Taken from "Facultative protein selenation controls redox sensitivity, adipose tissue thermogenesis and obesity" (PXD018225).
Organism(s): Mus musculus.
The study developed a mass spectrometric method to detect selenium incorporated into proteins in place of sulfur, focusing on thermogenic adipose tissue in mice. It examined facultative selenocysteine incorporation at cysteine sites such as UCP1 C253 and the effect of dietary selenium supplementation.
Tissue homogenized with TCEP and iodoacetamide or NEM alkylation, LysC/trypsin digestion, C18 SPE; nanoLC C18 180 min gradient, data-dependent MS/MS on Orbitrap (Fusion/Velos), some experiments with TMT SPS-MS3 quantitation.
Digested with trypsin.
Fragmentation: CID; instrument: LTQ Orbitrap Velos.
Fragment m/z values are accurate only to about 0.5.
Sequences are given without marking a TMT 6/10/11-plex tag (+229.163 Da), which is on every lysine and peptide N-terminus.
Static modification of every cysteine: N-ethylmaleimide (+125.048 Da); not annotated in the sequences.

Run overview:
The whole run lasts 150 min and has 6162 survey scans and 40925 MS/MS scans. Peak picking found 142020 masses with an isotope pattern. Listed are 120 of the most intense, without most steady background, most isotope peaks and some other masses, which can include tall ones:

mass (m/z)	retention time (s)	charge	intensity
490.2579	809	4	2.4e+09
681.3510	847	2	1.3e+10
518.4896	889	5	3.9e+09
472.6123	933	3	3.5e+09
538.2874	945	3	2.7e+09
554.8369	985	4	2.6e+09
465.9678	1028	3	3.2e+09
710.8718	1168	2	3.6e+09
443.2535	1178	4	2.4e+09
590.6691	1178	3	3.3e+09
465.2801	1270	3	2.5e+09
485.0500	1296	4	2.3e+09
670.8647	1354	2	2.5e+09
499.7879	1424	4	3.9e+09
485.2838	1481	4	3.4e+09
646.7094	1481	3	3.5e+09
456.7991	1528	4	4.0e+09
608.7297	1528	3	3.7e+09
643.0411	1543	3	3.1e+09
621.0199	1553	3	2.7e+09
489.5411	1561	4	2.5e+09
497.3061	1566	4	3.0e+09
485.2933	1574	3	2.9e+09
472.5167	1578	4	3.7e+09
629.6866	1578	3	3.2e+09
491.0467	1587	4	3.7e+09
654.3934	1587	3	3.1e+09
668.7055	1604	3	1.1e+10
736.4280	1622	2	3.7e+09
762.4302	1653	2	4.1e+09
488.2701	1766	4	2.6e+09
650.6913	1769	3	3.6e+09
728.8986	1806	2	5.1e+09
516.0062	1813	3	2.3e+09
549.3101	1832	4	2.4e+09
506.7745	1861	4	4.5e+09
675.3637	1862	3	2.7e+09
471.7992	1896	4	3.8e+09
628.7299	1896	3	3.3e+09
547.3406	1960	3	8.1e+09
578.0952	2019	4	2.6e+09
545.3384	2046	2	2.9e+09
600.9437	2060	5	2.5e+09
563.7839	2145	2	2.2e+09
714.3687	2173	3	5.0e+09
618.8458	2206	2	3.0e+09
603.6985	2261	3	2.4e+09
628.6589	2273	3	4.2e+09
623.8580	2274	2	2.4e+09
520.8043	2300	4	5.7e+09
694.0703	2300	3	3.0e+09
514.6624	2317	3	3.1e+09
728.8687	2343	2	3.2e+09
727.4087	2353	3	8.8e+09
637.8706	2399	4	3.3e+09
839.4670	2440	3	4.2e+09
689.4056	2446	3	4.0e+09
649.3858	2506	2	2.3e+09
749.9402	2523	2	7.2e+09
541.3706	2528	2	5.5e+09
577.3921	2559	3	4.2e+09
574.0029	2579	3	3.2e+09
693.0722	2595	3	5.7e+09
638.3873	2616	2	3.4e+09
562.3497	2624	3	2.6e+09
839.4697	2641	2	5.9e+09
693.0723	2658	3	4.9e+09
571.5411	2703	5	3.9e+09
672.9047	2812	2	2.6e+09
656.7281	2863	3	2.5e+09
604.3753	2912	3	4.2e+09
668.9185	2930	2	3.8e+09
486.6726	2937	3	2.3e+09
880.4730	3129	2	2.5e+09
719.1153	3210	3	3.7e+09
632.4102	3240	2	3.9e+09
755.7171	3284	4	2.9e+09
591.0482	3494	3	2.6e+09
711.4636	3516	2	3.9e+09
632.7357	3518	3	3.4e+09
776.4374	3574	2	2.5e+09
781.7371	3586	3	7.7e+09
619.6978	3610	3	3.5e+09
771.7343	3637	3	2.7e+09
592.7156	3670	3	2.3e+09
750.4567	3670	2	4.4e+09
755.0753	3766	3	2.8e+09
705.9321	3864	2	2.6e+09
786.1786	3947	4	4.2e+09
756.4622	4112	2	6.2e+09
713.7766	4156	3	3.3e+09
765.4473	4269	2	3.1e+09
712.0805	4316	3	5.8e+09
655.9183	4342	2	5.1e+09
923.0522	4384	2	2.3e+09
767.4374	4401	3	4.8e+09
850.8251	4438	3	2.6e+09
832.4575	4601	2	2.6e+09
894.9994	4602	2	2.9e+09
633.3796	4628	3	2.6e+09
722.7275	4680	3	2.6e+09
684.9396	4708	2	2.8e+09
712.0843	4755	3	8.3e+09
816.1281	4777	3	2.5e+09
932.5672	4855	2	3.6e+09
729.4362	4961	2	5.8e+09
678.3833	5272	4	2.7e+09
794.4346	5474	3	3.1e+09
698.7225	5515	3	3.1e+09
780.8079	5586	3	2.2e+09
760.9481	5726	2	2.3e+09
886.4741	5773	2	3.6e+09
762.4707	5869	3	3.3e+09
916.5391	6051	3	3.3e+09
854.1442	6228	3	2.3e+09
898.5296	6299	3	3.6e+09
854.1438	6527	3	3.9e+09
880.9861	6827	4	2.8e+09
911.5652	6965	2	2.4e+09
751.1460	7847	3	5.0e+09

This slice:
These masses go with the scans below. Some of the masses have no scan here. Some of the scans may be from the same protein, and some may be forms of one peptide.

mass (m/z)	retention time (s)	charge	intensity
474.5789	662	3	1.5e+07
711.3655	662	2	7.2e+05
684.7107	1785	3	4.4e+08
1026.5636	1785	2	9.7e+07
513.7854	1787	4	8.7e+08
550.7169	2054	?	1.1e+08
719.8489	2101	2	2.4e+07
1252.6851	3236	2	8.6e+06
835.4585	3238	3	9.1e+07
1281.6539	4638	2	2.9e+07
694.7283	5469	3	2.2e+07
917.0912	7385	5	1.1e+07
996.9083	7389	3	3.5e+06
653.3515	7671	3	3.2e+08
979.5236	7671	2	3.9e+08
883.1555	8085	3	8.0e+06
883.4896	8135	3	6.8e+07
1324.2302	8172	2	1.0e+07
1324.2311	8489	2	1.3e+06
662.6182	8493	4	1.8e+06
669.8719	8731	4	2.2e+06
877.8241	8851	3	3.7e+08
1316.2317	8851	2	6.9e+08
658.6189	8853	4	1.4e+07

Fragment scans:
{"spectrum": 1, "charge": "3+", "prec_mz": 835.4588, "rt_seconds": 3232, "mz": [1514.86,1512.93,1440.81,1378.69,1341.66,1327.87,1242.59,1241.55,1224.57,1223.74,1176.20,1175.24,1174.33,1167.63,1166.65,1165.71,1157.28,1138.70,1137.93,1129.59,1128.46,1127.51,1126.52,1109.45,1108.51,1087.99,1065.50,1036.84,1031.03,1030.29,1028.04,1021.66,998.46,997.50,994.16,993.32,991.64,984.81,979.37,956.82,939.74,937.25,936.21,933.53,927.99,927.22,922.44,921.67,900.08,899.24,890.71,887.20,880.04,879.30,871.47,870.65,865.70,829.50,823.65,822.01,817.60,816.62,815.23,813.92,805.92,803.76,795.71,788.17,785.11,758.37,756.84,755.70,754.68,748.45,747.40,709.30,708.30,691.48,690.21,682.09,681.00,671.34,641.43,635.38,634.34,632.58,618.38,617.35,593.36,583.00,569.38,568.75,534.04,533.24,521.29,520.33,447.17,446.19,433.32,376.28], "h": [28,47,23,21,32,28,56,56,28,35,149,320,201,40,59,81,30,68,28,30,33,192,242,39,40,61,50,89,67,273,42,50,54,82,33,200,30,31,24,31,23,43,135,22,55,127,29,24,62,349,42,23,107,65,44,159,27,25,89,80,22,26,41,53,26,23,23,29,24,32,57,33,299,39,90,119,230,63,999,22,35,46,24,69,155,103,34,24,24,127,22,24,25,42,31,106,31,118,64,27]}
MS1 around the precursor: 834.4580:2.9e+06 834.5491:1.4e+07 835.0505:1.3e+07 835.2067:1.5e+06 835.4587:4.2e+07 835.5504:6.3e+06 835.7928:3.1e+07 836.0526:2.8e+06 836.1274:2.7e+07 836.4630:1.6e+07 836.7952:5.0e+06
Matches:
  TDFDKVVDEYSLNSGK 99%
Protein: Hexokinase-1 (Hk1, P17710)
Fragment ions: 376.28 is y1+, 433.32 is y2+, 446.19 is b2+, 447.17 is b2+ M+1, 520.33 is y3+, 521.29 is y3+ M+1, 583.00 is b6++, 593.36 is b3+, 634.34 is y4+, 635.38 is y4+ M+1, 690.21 is b8++ or b4-H2O+, 708.30 is b4+, 709.30 is b4+ M+1, 747.40 is y5+, 748.45 is y5+ M+1, 754.68 is b9++, 870.65 is b11-H2O++, 899.24 is y12++, 927.22 is b12-H2O++, 936.21 is b12++, 993.32 is b13++, 997.50 is y7+, 998.46 is y7+ M+1, 1030.29 is y14++, 1036.84 is b14++, 1126.52 is y8+, 1127.51 is y8+ M+1, 1241.55 is y9+, 1378.69 is b8+

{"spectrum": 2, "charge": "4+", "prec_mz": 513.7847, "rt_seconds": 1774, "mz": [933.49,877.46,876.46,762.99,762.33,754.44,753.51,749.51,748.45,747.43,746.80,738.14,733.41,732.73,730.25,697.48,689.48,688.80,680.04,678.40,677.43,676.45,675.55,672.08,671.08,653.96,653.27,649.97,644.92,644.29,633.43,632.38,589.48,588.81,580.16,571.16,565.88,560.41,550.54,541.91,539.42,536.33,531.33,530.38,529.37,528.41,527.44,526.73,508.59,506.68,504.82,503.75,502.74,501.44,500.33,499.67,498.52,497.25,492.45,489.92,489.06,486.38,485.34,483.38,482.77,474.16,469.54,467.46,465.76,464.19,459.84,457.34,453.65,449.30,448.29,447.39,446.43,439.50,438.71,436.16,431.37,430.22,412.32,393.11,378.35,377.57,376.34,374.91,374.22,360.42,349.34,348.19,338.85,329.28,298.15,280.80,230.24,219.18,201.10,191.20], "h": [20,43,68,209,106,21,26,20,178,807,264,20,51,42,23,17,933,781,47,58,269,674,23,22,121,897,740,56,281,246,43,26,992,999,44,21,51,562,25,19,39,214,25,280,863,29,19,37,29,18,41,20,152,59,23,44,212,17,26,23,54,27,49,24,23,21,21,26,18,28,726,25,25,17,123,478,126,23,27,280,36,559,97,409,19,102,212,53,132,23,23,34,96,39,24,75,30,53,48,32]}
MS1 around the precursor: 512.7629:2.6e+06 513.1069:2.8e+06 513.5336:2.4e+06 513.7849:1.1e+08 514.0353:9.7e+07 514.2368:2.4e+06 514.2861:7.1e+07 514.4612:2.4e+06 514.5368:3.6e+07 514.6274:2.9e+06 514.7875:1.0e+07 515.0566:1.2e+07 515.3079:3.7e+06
Matches:
  VTVFAEGCHGHLAK 99%
Protein: Electron transfer flavoprotein-ubiquinone oxidoreductase, mitochondrial (Etfdh, Q921G7)
Fragment ions: 329.28 is b1+, 338.85 is b4++, 374.22 is y7+++ or b5++, 376.34 is y1+, 393.11 is y8+++, 412.32 is b2-H2O+, 430.22 is b2+, 431.37 is b2+ M+1, 436.16 is y9+++, 446.43 is y6++, 447.39 is y2+, 448.29 is y2+ M+1, 459.84 is y10+++, 498.52 is b11+++, 529.37 is b3+, 530.38 is b3+ M+1, 560.41 is y3+, 588.81 is y8++, 653.27 is y9++, 676.45 is b4+, 677.43 is b4+ M+1, 688.80 is y10++, 697.48 is y4+, 746.80 is b11++, 747.43 is b5+, 748.45 is b5+ M+1, 762.33 is y11++, 876.46 is b6+, 877.46 is b6+ M+1, 933.49 is b7+

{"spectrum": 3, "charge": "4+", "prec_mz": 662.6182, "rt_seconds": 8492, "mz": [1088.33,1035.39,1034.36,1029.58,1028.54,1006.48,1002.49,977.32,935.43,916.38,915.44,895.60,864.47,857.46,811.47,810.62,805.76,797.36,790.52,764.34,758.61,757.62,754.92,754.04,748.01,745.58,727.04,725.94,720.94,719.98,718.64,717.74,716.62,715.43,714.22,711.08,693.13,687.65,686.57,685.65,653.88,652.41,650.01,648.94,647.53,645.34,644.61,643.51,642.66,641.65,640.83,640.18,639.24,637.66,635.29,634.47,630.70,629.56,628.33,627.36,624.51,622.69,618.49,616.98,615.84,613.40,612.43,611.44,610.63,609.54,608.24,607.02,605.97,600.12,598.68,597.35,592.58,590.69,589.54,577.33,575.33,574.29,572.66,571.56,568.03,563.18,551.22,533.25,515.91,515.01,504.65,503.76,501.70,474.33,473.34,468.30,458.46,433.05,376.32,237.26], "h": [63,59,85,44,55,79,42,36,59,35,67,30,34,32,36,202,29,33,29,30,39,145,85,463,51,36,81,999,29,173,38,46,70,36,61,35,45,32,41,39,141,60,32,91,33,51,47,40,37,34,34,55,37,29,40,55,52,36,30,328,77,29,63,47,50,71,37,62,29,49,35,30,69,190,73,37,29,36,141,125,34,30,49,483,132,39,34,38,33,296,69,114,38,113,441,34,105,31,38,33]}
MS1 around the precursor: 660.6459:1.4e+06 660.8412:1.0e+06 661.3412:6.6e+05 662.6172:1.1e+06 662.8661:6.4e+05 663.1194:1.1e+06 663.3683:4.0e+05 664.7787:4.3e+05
Matches:
  LTFPGGLLIGCSPGFM[+15.9949]NVPK 99%
Protein: Electron transfer flavoprotein-ubiquinone oxidoreductase, mitochondrial (Etfdh, Q921G7)
Fragment ions: 376.32 is y1+, 458.46 is b7++, 473.34 is y2+, 474.33 is y2+ M+1, 515.01 is b8++, 568.03 is y8++, 571.56 is b9++, 600.12 is b10++, 686.57 is y4+, 754.04 is y11++, 757.62 is b12++, 810.62 is y12++, 1028.54 is b8+, 1029.58 is b8+ M+1

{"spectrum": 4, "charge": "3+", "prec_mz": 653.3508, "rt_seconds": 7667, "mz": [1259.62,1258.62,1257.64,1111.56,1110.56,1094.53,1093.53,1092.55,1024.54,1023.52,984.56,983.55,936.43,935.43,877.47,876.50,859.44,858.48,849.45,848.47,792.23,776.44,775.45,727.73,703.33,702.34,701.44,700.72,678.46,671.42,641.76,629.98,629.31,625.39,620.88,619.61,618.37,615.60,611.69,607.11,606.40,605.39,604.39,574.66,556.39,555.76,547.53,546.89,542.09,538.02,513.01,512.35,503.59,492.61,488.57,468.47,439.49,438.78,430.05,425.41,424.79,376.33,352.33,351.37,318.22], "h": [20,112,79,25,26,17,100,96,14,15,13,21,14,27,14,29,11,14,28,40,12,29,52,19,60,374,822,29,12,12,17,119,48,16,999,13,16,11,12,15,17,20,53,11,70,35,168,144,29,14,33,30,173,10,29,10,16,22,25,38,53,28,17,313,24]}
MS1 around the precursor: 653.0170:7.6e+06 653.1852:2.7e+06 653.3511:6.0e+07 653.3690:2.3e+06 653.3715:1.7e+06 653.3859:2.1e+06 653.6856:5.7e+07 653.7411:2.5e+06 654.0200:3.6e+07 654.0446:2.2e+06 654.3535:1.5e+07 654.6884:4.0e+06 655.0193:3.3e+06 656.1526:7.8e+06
Matches:
  MPLGFTFSFPCK 99%
Protein: Hexokinase-1 (Hk1, P17710)
Fragment ions: 351.37 is y3++, 376.33 is y1+, 424.79 is y4++, 438.78 is b6++, 503.59 is b7-H2O++, 512.35 is b7++, 542.09 is y6++, 546.89 is b8-H2O++, 555.76 is b8++, 604.39 is y2+, 605.39 is y2+ M+1, 629.31 is b9++, 701.44 is y3+, 702.34 is y3+ M+1, 775.45 is b5+, 776.44 is b5+ M+1, 848.47 is y4+, 876.50 is b6+, 877.47 is b6+ M+1, 935.43 is y5+, 936.43 is y5+ M+1, 1023.52 is b7+, 1092.55 is b8-H2O+, 1110.56 is b8+, 1257.64 is b9+

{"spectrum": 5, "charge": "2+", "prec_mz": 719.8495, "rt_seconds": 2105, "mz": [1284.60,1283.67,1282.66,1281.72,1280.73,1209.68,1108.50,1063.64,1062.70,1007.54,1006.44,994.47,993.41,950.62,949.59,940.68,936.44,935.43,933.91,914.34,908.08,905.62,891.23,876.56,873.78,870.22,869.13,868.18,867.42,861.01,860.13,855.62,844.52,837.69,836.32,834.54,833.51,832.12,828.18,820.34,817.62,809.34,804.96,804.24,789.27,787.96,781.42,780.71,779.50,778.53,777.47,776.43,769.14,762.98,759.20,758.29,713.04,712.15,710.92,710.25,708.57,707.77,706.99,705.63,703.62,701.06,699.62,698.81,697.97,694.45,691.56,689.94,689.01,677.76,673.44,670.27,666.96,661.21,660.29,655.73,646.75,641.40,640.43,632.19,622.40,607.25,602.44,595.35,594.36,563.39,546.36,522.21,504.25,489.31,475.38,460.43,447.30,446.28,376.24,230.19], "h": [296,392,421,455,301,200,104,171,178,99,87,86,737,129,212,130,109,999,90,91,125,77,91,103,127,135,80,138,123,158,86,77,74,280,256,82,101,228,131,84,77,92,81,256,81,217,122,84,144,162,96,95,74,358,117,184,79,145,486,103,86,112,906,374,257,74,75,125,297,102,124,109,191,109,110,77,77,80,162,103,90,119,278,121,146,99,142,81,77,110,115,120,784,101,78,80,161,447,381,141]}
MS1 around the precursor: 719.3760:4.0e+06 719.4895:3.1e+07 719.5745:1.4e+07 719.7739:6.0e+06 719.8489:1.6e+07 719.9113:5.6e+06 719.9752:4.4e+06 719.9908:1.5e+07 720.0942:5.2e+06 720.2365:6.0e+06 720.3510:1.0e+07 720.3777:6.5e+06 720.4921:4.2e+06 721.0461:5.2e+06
Matches:
  TDGFGIDTCR 99%
Protein: Calpain small subunit 1 (Capns1, O88456)
Fragment ions: 446.28 is b2+, 447.30 is b2+ M+1, 475.38 is a3+, 504.25 is y3+, 622.40 is a4+, 632.19 is b4-H2O+, 710.92 is precursor-H2O++, 789.27 is y6+, 820.34 is b6+, 935.43 is b7+, 993.41 is y8+, 994.47 is y8+ M+1, 1108.50 is y9+

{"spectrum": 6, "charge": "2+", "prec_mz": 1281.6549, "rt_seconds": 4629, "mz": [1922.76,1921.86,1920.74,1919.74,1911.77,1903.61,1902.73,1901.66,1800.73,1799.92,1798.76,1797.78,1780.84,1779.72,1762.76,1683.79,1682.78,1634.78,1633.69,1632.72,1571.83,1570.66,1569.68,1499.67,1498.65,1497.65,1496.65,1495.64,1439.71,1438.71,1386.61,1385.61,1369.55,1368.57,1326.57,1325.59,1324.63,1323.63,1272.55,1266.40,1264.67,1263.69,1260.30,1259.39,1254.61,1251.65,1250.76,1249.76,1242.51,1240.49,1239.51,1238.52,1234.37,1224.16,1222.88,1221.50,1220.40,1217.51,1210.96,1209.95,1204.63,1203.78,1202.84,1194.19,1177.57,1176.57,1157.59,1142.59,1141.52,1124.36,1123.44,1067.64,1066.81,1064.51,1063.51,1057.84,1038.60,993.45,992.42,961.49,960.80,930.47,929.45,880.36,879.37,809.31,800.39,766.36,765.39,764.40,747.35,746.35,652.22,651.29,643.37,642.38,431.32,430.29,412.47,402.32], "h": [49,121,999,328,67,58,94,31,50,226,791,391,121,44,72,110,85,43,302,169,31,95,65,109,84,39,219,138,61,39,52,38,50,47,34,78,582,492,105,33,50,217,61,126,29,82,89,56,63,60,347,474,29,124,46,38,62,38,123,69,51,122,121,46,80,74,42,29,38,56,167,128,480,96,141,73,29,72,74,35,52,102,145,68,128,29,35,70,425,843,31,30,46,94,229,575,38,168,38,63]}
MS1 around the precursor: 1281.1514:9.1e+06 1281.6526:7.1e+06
Matches:
  SIPDGTEHGDFLALDLGGTNFR isolated at M+1 99%
Protein: Hexokinase-1 (Hk1, P17710)
Fragment ions: 402.32 is a2+, 430.29 is b2+, 431.32 is b2+ M+1, 642.38 is b4+, 643.37 is b4+ M+1, 651.29 is y6+, 652.22 is y6+ M+1, 746.35 is y7-H2O+, 747.35 is y7-NH3+, 764.40 is y7+, 765.39 is y7+ M+1, 800.39 is b6+, 879.37 is y8+, 880.36 is y8+ M+1, 929.45 is b7+, 930.47 is b7+ M+1, 992.42 is y9+, 1038.60 is a8+, 1063.51 is y10+, 1064.51 is y10+ M+1, 1066.81 is y20++ or b8+, 1123.44 is b9+, 1124.36 is b9+ M+1, 1176.57 is y11+, 1220.40 is b10-H2O+, 1221.50 is b10-H2O+ M+1, 1238.52 is b10+, 1239.51 is b10+ M+1, 1323.63 is y12+, 1385.61 is b11+, 1438.71 is y13+, 1495.64 is y14+, 1498.65 is b12+, 1569.68 is b13+, 1632.72 is y15+, 1682.78 is b14+, 1683.79 is b14+ M+1, 1779.72 is b15-H2O+, 1797.78 is b15+, 1902.73 is y18-NH3+, 1903.61 is y18-NH3+ M+1, 1919.74 is y18+

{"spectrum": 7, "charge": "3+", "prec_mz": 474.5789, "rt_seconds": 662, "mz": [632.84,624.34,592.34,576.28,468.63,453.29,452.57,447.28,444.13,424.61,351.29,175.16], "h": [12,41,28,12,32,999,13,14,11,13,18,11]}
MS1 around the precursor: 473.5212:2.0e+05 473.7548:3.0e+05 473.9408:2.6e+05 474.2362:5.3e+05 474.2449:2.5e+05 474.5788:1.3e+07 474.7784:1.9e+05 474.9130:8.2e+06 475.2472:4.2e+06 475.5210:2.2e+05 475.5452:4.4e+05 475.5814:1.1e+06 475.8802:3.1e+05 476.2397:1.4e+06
Matches:
  RWEGVNM[+15.9949]ER 90%
Protein: Electron transfer flavoprotein-ubiquinone oxidoreductase, mitochondrial (Etfdh, Q921G7)
Fragment ions: 468.63 is precursor-H2O+++, 624.34 is b8++

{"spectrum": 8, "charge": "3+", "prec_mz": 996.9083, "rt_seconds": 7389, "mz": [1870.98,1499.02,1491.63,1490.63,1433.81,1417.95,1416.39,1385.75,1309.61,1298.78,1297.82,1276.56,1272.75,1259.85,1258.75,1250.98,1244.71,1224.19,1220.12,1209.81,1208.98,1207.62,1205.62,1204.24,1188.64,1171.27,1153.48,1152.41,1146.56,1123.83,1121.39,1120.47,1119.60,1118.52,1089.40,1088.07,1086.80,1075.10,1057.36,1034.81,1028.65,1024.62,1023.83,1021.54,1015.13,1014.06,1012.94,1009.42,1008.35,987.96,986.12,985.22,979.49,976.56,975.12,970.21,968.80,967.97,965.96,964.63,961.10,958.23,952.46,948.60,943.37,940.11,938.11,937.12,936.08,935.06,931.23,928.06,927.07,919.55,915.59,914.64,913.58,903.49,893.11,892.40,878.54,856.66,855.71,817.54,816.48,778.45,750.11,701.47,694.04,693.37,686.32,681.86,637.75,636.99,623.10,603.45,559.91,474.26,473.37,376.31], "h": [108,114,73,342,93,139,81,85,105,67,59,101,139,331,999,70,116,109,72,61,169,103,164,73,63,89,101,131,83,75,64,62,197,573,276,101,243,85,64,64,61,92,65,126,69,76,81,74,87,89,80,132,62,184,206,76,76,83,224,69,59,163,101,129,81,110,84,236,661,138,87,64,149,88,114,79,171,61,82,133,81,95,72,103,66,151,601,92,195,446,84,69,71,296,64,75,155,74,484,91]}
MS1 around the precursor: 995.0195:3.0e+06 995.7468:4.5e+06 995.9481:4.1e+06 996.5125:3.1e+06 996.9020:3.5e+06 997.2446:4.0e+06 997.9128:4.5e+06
Against scan 3, the neutral mass is about 341.26 Da heavier. Shared peaks include scan 3's y1+, y2+ and y4+.
Matches:
  KLTFPGGLLIGCSPGFMNVPK 99%
Protein: Electron transfer flavoprotein-ubiquinone oxidoreductase, mitochondrial (Etfdh, Q921G7)
Fragment ions: 376.31 is y1+, 473.37 is y2+, 474.26 is y2+ M+1, 559.91 is y8++, 603.45 is y9++, 636.99 is b8++, 686.32 is y4+, 693.37 is b9++, 750.11 is b10++, 778.45 is b11++, 817.54 is y5+, 892.40 is b12++, 915.59 is y14++, 927.07 is b13-H2O++, 935.06 is y15-H2O++, 936.08 is b13++, 948.60 is b4+, 964.63 is y6+, 1012.94 is b15++, 1021.54 is y7+, 1028.65 is b5-NH3+, 1086.80 is b16++, 1118.52 is y8+, 1119.60 is y8+ M+1, 1152.41 is b17++, 1188.64 is y9-NH3+, 1205.62 is y9+, 1208.98 is b18++, 1258.75 is b19++, 1272.75 is b8+, 1385.75 is b9+, 1433.81 is y10+, 1490.63 is y11+, 1491.63 is y11+ M+1, 1499.02 is b10+, 1870.98 is b13+

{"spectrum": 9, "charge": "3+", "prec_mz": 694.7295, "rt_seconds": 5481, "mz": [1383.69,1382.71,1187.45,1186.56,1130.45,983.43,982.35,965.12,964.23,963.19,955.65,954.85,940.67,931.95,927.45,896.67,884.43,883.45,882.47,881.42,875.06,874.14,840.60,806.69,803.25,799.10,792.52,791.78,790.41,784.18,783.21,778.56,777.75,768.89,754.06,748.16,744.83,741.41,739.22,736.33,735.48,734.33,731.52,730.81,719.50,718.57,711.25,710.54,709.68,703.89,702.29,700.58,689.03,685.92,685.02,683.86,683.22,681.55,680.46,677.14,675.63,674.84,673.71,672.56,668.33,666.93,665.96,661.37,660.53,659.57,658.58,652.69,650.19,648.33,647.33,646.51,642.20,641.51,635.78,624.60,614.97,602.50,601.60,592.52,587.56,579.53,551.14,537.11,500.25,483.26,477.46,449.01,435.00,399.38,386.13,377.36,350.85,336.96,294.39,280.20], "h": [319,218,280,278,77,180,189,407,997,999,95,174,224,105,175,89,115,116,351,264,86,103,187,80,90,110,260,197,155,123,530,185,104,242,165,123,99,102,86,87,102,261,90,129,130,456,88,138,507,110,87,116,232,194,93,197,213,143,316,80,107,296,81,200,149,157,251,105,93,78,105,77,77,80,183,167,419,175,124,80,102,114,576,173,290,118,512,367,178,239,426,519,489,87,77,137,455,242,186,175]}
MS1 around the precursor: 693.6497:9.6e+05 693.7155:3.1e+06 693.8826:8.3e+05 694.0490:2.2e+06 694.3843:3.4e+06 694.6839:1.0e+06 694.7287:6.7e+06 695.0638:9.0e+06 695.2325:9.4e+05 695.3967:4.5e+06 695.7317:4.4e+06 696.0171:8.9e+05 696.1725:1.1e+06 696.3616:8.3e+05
Matches:
  KLPVGFTFSFPCR 99%
Protein: Hexokinase-1 (Hk1, P17710)
Fragment ions: 294.39 is b1++, 350.85 is b2++, 386.13 is y2-NH3+, 399.38 is b3++, 449.01 is b4++, 477.46 is b5++, 500.25 is y3+, 551.14 is b6++, 587.56 is b1+, 601.60 is b7++, 647.33 is y4+, 648.33 is y4+ M+1, 672.56 is a2+, 674.84 is b8++, 689.03 is precursor-H2O+++, 700.58 is b2+, 709.68 is b9-H2O++, 718.57 is b9++, 734.33 is y5+, 735.48 is y5+ M+1, 783.21 is b10-H2O++, 840.60 is b11++, 881.42 is y6+, 896.67 is b4+, 954.85 is b12++, 982.35 is y7+, 1186.56 is y9+, 1382.71 is y11+

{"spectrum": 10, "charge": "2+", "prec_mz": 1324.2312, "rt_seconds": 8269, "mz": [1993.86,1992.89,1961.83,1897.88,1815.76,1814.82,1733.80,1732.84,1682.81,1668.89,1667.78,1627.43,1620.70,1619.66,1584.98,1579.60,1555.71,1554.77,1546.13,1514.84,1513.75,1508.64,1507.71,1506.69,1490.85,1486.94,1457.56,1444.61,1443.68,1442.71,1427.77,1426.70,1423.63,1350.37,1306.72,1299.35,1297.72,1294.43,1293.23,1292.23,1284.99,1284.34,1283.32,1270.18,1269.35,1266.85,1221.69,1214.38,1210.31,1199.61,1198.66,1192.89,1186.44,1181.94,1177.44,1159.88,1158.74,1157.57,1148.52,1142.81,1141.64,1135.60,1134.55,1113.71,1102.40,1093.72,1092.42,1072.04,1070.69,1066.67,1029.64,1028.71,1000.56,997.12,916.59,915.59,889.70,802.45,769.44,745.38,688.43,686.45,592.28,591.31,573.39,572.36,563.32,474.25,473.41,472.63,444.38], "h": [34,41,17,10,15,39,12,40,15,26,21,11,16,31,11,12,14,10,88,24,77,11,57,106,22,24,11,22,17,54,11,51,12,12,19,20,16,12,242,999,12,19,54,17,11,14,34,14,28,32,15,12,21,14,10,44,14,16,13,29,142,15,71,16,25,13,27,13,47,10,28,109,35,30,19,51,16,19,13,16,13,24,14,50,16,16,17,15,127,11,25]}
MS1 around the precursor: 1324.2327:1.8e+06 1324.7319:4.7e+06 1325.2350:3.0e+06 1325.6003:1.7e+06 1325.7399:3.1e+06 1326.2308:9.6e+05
Same neutral mass as scan 3, in a different charge state, but 4 min earlier. Shared peaks include scan 3's b8+, y2+ and y4+.
Matches:
  LTFPGGLLIGCSPGFM[+15.9949]NVPK 99%
Protein: Electron transfer flavoprotein-ubiquinone oxidoreductase, mitochondrial (Etfdh, Q921G7)
Fragment ions: 444.38 is b2+, 473.41 is y2+, 474.25 is y2+ M+1, 591.31 is b3+, 592.28 is b3+ M+1, 686.45 is y4+, 915.59 is b7+, 916.59 is b7+ M+1, 1000.56 is a8+, 1028.71 is b8+, 1029.64 is b8+ M+1, 1134.55 is y8+, 1135.60 is y8+ M+1, 1141.64 is b9+, 1142.81 is b9+ M+1, 1221.69 is y9+, 1426.70 is b11+, 1427.77 is b11+ M+1, 1506.69 is y11+, 1507.71 is y11+ M+1, 1513.75 is b12+, 1514.84 is b12+ M+1, 1619.66 is y12+, 1620.70 is y12+ M+1, 1667.78 is b14+, 1668.89 is b14+ M+1, 1732.84 is y13+, 1733.80 is y13+ M+1, 1814.82 is b15+, 1815.76 is b15+ M+1

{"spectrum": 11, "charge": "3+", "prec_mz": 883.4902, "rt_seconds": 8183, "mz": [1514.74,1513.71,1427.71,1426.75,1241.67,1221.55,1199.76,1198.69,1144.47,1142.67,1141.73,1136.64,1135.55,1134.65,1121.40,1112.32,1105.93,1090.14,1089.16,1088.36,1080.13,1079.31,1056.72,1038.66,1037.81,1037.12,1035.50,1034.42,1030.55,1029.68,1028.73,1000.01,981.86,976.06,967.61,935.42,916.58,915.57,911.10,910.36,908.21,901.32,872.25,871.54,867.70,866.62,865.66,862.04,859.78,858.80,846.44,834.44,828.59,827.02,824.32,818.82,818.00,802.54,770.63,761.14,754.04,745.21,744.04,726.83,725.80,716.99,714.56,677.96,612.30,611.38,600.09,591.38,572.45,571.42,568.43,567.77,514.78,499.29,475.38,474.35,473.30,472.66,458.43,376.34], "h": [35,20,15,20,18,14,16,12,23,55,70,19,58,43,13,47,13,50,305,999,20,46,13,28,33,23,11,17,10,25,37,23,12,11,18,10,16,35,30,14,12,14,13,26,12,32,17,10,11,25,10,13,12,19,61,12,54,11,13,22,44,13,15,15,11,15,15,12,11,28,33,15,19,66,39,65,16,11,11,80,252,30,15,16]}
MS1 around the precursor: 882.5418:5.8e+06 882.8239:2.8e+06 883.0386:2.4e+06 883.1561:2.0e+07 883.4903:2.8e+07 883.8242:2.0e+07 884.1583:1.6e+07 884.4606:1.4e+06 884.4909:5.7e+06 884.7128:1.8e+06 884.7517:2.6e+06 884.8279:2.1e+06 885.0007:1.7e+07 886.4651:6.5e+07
Matches:
  LTFPGGLLIGCSPGFM[+15.9949]NVPK isolated at M+1 90%
  LTFPGGLLIGCSP[+15.9949]GFMNVPK isolated at M+1 10%
The fragments leave the site open.
Protein: Electron transfer flavoprotein-ubiquinone oxidoreductase, mitochondrial (Etfdh, Q921G7)
Fragment ions (top candidate): 473.30 is y2+, 474.35 is y2+ M+1, 567.77 is y8++, 600.09 is b10++, 611.38 is y9++, 754.04 is y11++, 915.57 is b7+, 916.58 is b7+ M+1, 1028.73 is b8+, 1029.68 is b8+ M+1, 1088.36 is b18++, 1134.65 is y8+, 1141.73 is b9+, 1142.67 is b9+ M+1, 1513.71 is b12+

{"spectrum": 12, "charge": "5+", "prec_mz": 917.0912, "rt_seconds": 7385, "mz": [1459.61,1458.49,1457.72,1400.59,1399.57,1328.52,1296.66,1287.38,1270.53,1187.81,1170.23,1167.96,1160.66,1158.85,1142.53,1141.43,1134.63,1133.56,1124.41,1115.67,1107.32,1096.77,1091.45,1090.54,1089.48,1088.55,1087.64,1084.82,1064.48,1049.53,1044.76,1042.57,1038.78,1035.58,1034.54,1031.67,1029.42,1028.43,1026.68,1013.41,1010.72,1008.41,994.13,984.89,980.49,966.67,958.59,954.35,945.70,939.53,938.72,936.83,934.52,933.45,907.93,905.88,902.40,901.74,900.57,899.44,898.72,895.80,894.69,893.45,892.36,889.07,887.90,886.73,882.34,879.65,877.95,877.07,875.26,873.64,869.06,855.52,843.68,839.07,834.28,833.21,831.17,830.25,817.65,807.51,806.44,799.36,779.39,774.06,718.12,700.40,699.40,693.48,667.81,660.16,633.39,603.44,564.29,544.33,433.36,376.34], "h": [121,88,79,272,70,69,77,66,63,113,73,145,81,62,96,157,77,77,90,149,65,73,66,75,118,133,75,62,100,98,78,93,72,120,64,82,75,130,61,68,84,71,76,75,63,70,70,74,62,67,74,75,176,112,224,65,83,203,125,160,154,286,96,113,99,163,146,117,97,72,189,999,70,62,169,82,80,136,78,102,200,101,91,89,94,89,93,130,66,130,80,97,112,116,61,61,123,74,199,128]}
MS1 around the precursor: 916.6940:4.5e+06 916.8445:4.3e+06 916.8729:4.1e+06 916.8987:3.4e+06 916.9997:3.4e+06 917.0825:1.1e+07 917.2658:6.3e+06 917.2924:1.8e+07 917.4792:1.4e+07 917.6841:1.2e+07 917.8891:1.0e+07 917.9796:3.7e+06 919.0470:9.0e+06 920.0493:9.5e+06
Matches: not identified

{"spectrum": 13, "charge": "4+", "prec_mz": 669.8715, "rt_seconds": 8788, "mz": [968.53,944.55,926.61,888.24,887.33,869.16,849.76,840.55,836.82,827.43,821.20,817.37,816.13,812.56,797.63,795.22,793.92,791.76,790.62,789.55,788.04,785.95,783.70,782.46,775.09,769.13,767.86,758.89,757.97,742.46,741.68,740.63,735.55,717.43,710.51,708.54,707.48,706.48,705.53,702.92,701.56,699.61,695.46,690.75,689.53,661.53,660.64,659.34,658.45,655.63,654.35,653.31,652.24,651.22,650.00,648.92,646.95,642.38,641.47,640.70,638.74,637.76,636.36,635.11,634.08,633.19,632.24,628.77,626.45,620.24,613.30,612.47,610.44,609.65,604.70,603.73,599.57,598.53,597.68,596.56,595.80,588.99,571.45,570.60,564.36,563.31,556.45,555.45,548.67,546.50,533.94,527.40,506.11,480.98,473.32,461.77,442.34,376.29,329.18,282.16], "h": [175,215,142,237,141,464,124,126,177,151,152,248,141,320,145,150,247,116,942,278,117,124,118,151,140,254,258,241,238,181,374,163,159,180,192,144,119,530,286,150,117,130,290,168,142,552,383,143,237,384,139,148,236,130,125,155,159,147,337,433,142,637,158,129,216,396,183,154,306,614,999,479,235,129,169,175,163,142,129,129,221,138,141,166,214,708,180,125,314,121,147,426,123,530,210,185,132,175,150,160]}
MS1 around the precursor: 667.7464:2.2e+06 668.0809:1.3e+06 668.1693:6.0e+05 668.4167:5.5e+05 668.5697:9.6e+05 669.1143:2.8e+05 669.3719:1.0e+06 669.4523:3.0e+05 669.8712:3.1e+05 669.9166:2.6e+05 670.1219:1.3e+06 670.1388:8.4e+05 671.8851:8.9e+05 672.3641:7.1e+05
Matches:
  ILGGVISAISEAAAQYNPEPPPPR 90%
Protein: Calpain small subunit 1 (Capns1, O88456)
Fragment ions: 563.31 is y5+, 564.36 is y5+ M+1, 706.48 is b13++, 769.13 is y14++, 782.46 is b6+, 789.55 is y7+, 812.56 is y15++, 869.16 is y16++, 944.55 is b17++

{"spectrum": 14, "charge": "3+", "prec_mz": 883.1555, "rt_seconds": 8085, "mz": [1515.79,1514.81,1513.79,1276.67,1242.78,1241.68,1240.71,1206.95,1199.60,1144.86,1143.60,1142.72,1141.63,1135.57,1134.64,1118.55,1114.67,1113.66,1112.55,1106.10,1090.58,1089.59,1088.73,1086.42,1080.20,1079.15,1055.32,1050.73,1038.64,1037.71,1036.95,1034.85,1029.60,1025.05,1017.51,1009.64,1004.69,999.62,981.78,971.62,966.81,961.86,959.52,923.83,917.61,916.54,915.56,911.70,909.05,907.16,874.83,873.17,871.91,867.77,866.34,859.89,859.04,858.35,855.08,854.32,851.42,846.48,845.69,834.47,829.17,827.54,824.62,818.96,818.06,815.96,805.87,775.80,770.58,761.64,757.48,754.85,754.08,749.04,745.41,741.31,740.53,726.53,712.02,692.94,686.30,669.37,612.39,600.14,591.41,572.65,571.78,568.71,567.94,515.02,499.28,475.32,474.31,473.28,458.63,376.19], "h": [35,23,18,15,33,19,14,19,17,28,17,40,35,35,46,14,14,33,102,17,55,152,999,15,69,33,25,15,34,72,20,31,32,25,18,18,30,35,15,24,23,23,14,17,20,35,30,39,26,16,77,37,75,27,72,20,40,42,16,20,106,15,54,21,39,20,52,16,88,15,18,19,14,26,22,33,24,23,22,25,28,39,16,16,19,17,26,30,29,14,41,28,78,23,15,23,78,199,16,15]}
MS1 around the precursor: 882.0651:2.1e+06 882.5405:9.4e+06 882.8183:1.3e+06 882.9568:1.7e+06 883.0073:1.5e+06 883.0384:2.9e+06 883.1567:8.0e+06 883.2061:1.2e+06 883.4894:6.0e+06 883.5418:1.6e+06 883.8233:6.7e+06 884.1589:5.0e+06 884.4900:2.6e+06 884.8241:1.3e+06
Same neutral mass as scan 3, at another charge, but 7 min earlier. Shared peaks include scan 3's b12++, y2+ and y11++.
Matches:
  LTFPGGLLIGCSPGFM[+15.9949]NVPK 90%
Protein: Electron transfer flavoprotein-ubiquinone oxidoreductase, mitochondrial (Etfdh, Q921G7)
Fragment ions: 473.28 is y2+, 474.31 is y2+ M+1, 591.41 is b3+, 754.08 is y11++, 757.48 is b12++, 915.56 is b7+, 1037.71 is y7+, 1134.64 is y8+, 1135.57 is y8+ M+1, 1141.63 is b9+

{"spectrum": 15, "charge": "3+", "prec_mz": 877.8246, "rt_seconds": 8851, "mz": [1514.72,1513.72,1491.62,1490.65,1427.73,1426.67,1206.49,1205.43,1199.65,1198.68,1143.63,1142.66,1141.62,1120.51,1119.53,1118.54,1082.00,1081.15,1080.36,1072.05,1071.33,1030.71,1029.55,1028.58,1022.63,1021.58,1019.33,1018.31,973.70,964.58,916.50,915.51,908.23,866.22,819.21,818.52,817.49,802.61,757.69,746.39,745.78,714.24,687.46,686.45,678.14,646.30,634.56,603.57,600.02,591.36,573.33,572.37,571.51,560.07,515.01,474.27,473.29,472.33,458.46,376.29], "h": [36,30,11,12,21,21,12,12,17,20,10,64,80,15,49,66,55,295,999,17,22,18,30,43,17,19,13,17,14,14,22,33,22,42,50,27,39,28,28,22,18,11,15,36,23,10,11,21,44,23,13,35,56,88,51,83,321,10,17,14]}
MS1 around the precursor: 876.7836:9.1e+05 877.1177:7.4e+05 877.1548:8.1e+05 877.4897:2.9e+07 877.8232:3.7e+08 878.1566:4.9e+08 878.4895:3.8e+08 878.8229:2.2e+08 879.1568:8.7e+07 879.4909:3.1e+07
Compared with scan 3, this peptide measures about 15.99 Da lighter. The peaks in common include scan 3's b8+, b10++, b12++, y2+ and y4+. Moved by the same mass, divided by the ion's charge: that scan's y8++ to 560.07.
Matches:
  LTFPGGLLIGCSPGFMNVPK 99%
Protein: Electron transfer flavoprotein-ubiquinone oxidoreductase, mitochondrial (Etfdh, Q921G7)
Fragment ions: 473.29 is y2+, 474.27 is y2+ M+1, 560.07 is y8++, 591.36 is b3+, 600.02 is b10++, 603.57 is y9++, 686.45 is y4+, 687.46 is y4+ M+1, 757.69 is b12++, 817.49 is y5+, 818.52 is y5+ M+1, 908.23 is b15++, 1028.58 is b8+, 1029.55 is b8+ M+1, 1080.36 is b18++, 1118.54 is y8+, 1141.62 is b9+, 1142.66 is b9+ M+1, 1198.68 is b10+, 1199.65 is b10+ M+1, 1426.67 is b11+, 1427.73 is b11+ M+1, 1490.65 is y11+, 1491.62 is y11+ M+1, 1513.72 is b12+

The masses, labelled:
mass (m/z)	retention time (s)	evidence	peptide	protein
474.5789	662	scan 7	RWEGVNM[+15.9949]ER	Etfdh
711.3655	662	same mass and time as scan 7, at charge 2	RWEGVNM[+15.9949]ER	Etfdh
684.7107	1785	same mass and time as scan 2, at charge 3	VTVFAEGCHGHLAK	Etfdh
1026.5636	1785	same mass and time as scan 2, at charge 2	VTVFAEGCHGHLAK	Etfdh
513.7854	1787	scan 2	VTVFAEGCHGHLAK	Etfdh
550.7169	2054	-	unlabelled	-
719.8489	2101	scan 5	TDGFGIDTCR	Capns1
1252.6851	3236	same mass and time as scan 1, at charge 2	TDFDKVVDEYSLNSGK	Hk1
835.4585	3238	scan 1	TDFDKVVDEYSLNSGK	Hk1
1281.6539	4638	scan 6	SIPDGTEHGDFLALDLGGTNFR isolated at M+1	Hk1
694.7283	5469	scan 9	KLPVGFTFSFPCR	Hk1
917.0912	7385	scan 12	unlabelled	-
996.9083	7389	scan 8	KLTFPGGLLIGCSPGFMNVPK	Etfdh
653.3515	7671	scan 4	MPLGFTFSFPCK	Hk1
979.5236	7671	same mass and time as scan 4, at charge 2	MPLGFTFSFPCK	Hk1
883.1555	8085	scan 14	LTFPGGLLIGCSPGFM[+15.9949]NVPK	Etfdh
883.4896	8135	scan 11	LTFPGGLLIGCSPGFM[+15.9949]NVPK isolated at M+1 (site uncertain)	Etfdh
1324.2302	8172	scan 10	LTFPGGLLIGCSPGFM[+15.9949]NVPK	Etfdh
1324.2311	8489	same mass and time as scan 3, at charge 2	LTFPGGLLIGCSPGFM[+15.9949]NVPK	Etfdh
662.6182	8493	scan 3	LTFPGGLLIGCSPGFM[+15.9949]NVPK	Etfdh
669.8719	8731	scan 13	ILGGVISAISEAAAQYNPEPPPPR	Capns1
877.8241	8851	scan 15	LTFPGGLLIGCSPGFMNVPK	Etfdh
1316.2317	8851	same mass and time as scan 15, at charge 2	LTFPGGLLIGCSPGFMNVPK	Etfdh
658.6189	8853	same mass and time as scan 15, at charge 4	LTFPGGLLIGCSPGFMNVPK	Etfdh

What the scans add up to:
- Scans 1, 4, 6 and 9: 4 peptides of Hexokinase-1 (Hk1, P17710). These scans cover residues 203-215, 574-595, 652-663 and 779-794 of its 974 residues.
- Scans 2, 3, 7, 8, 10, 11, 14 and 15: 4 peptides of Electron transfer flavoprotein-ubiquinone oxidoreductase, mitochondrial (Etfdh, Q921G7). These scans cover residues 55-63, 240-253 and 375-395 of its 616 residues.
- Scans 5 and 13: 2 peptides of Calpain small subunit 1 (Capns1, O88456). These scans cover residues 61-84 and 136-145 of its 268 residues.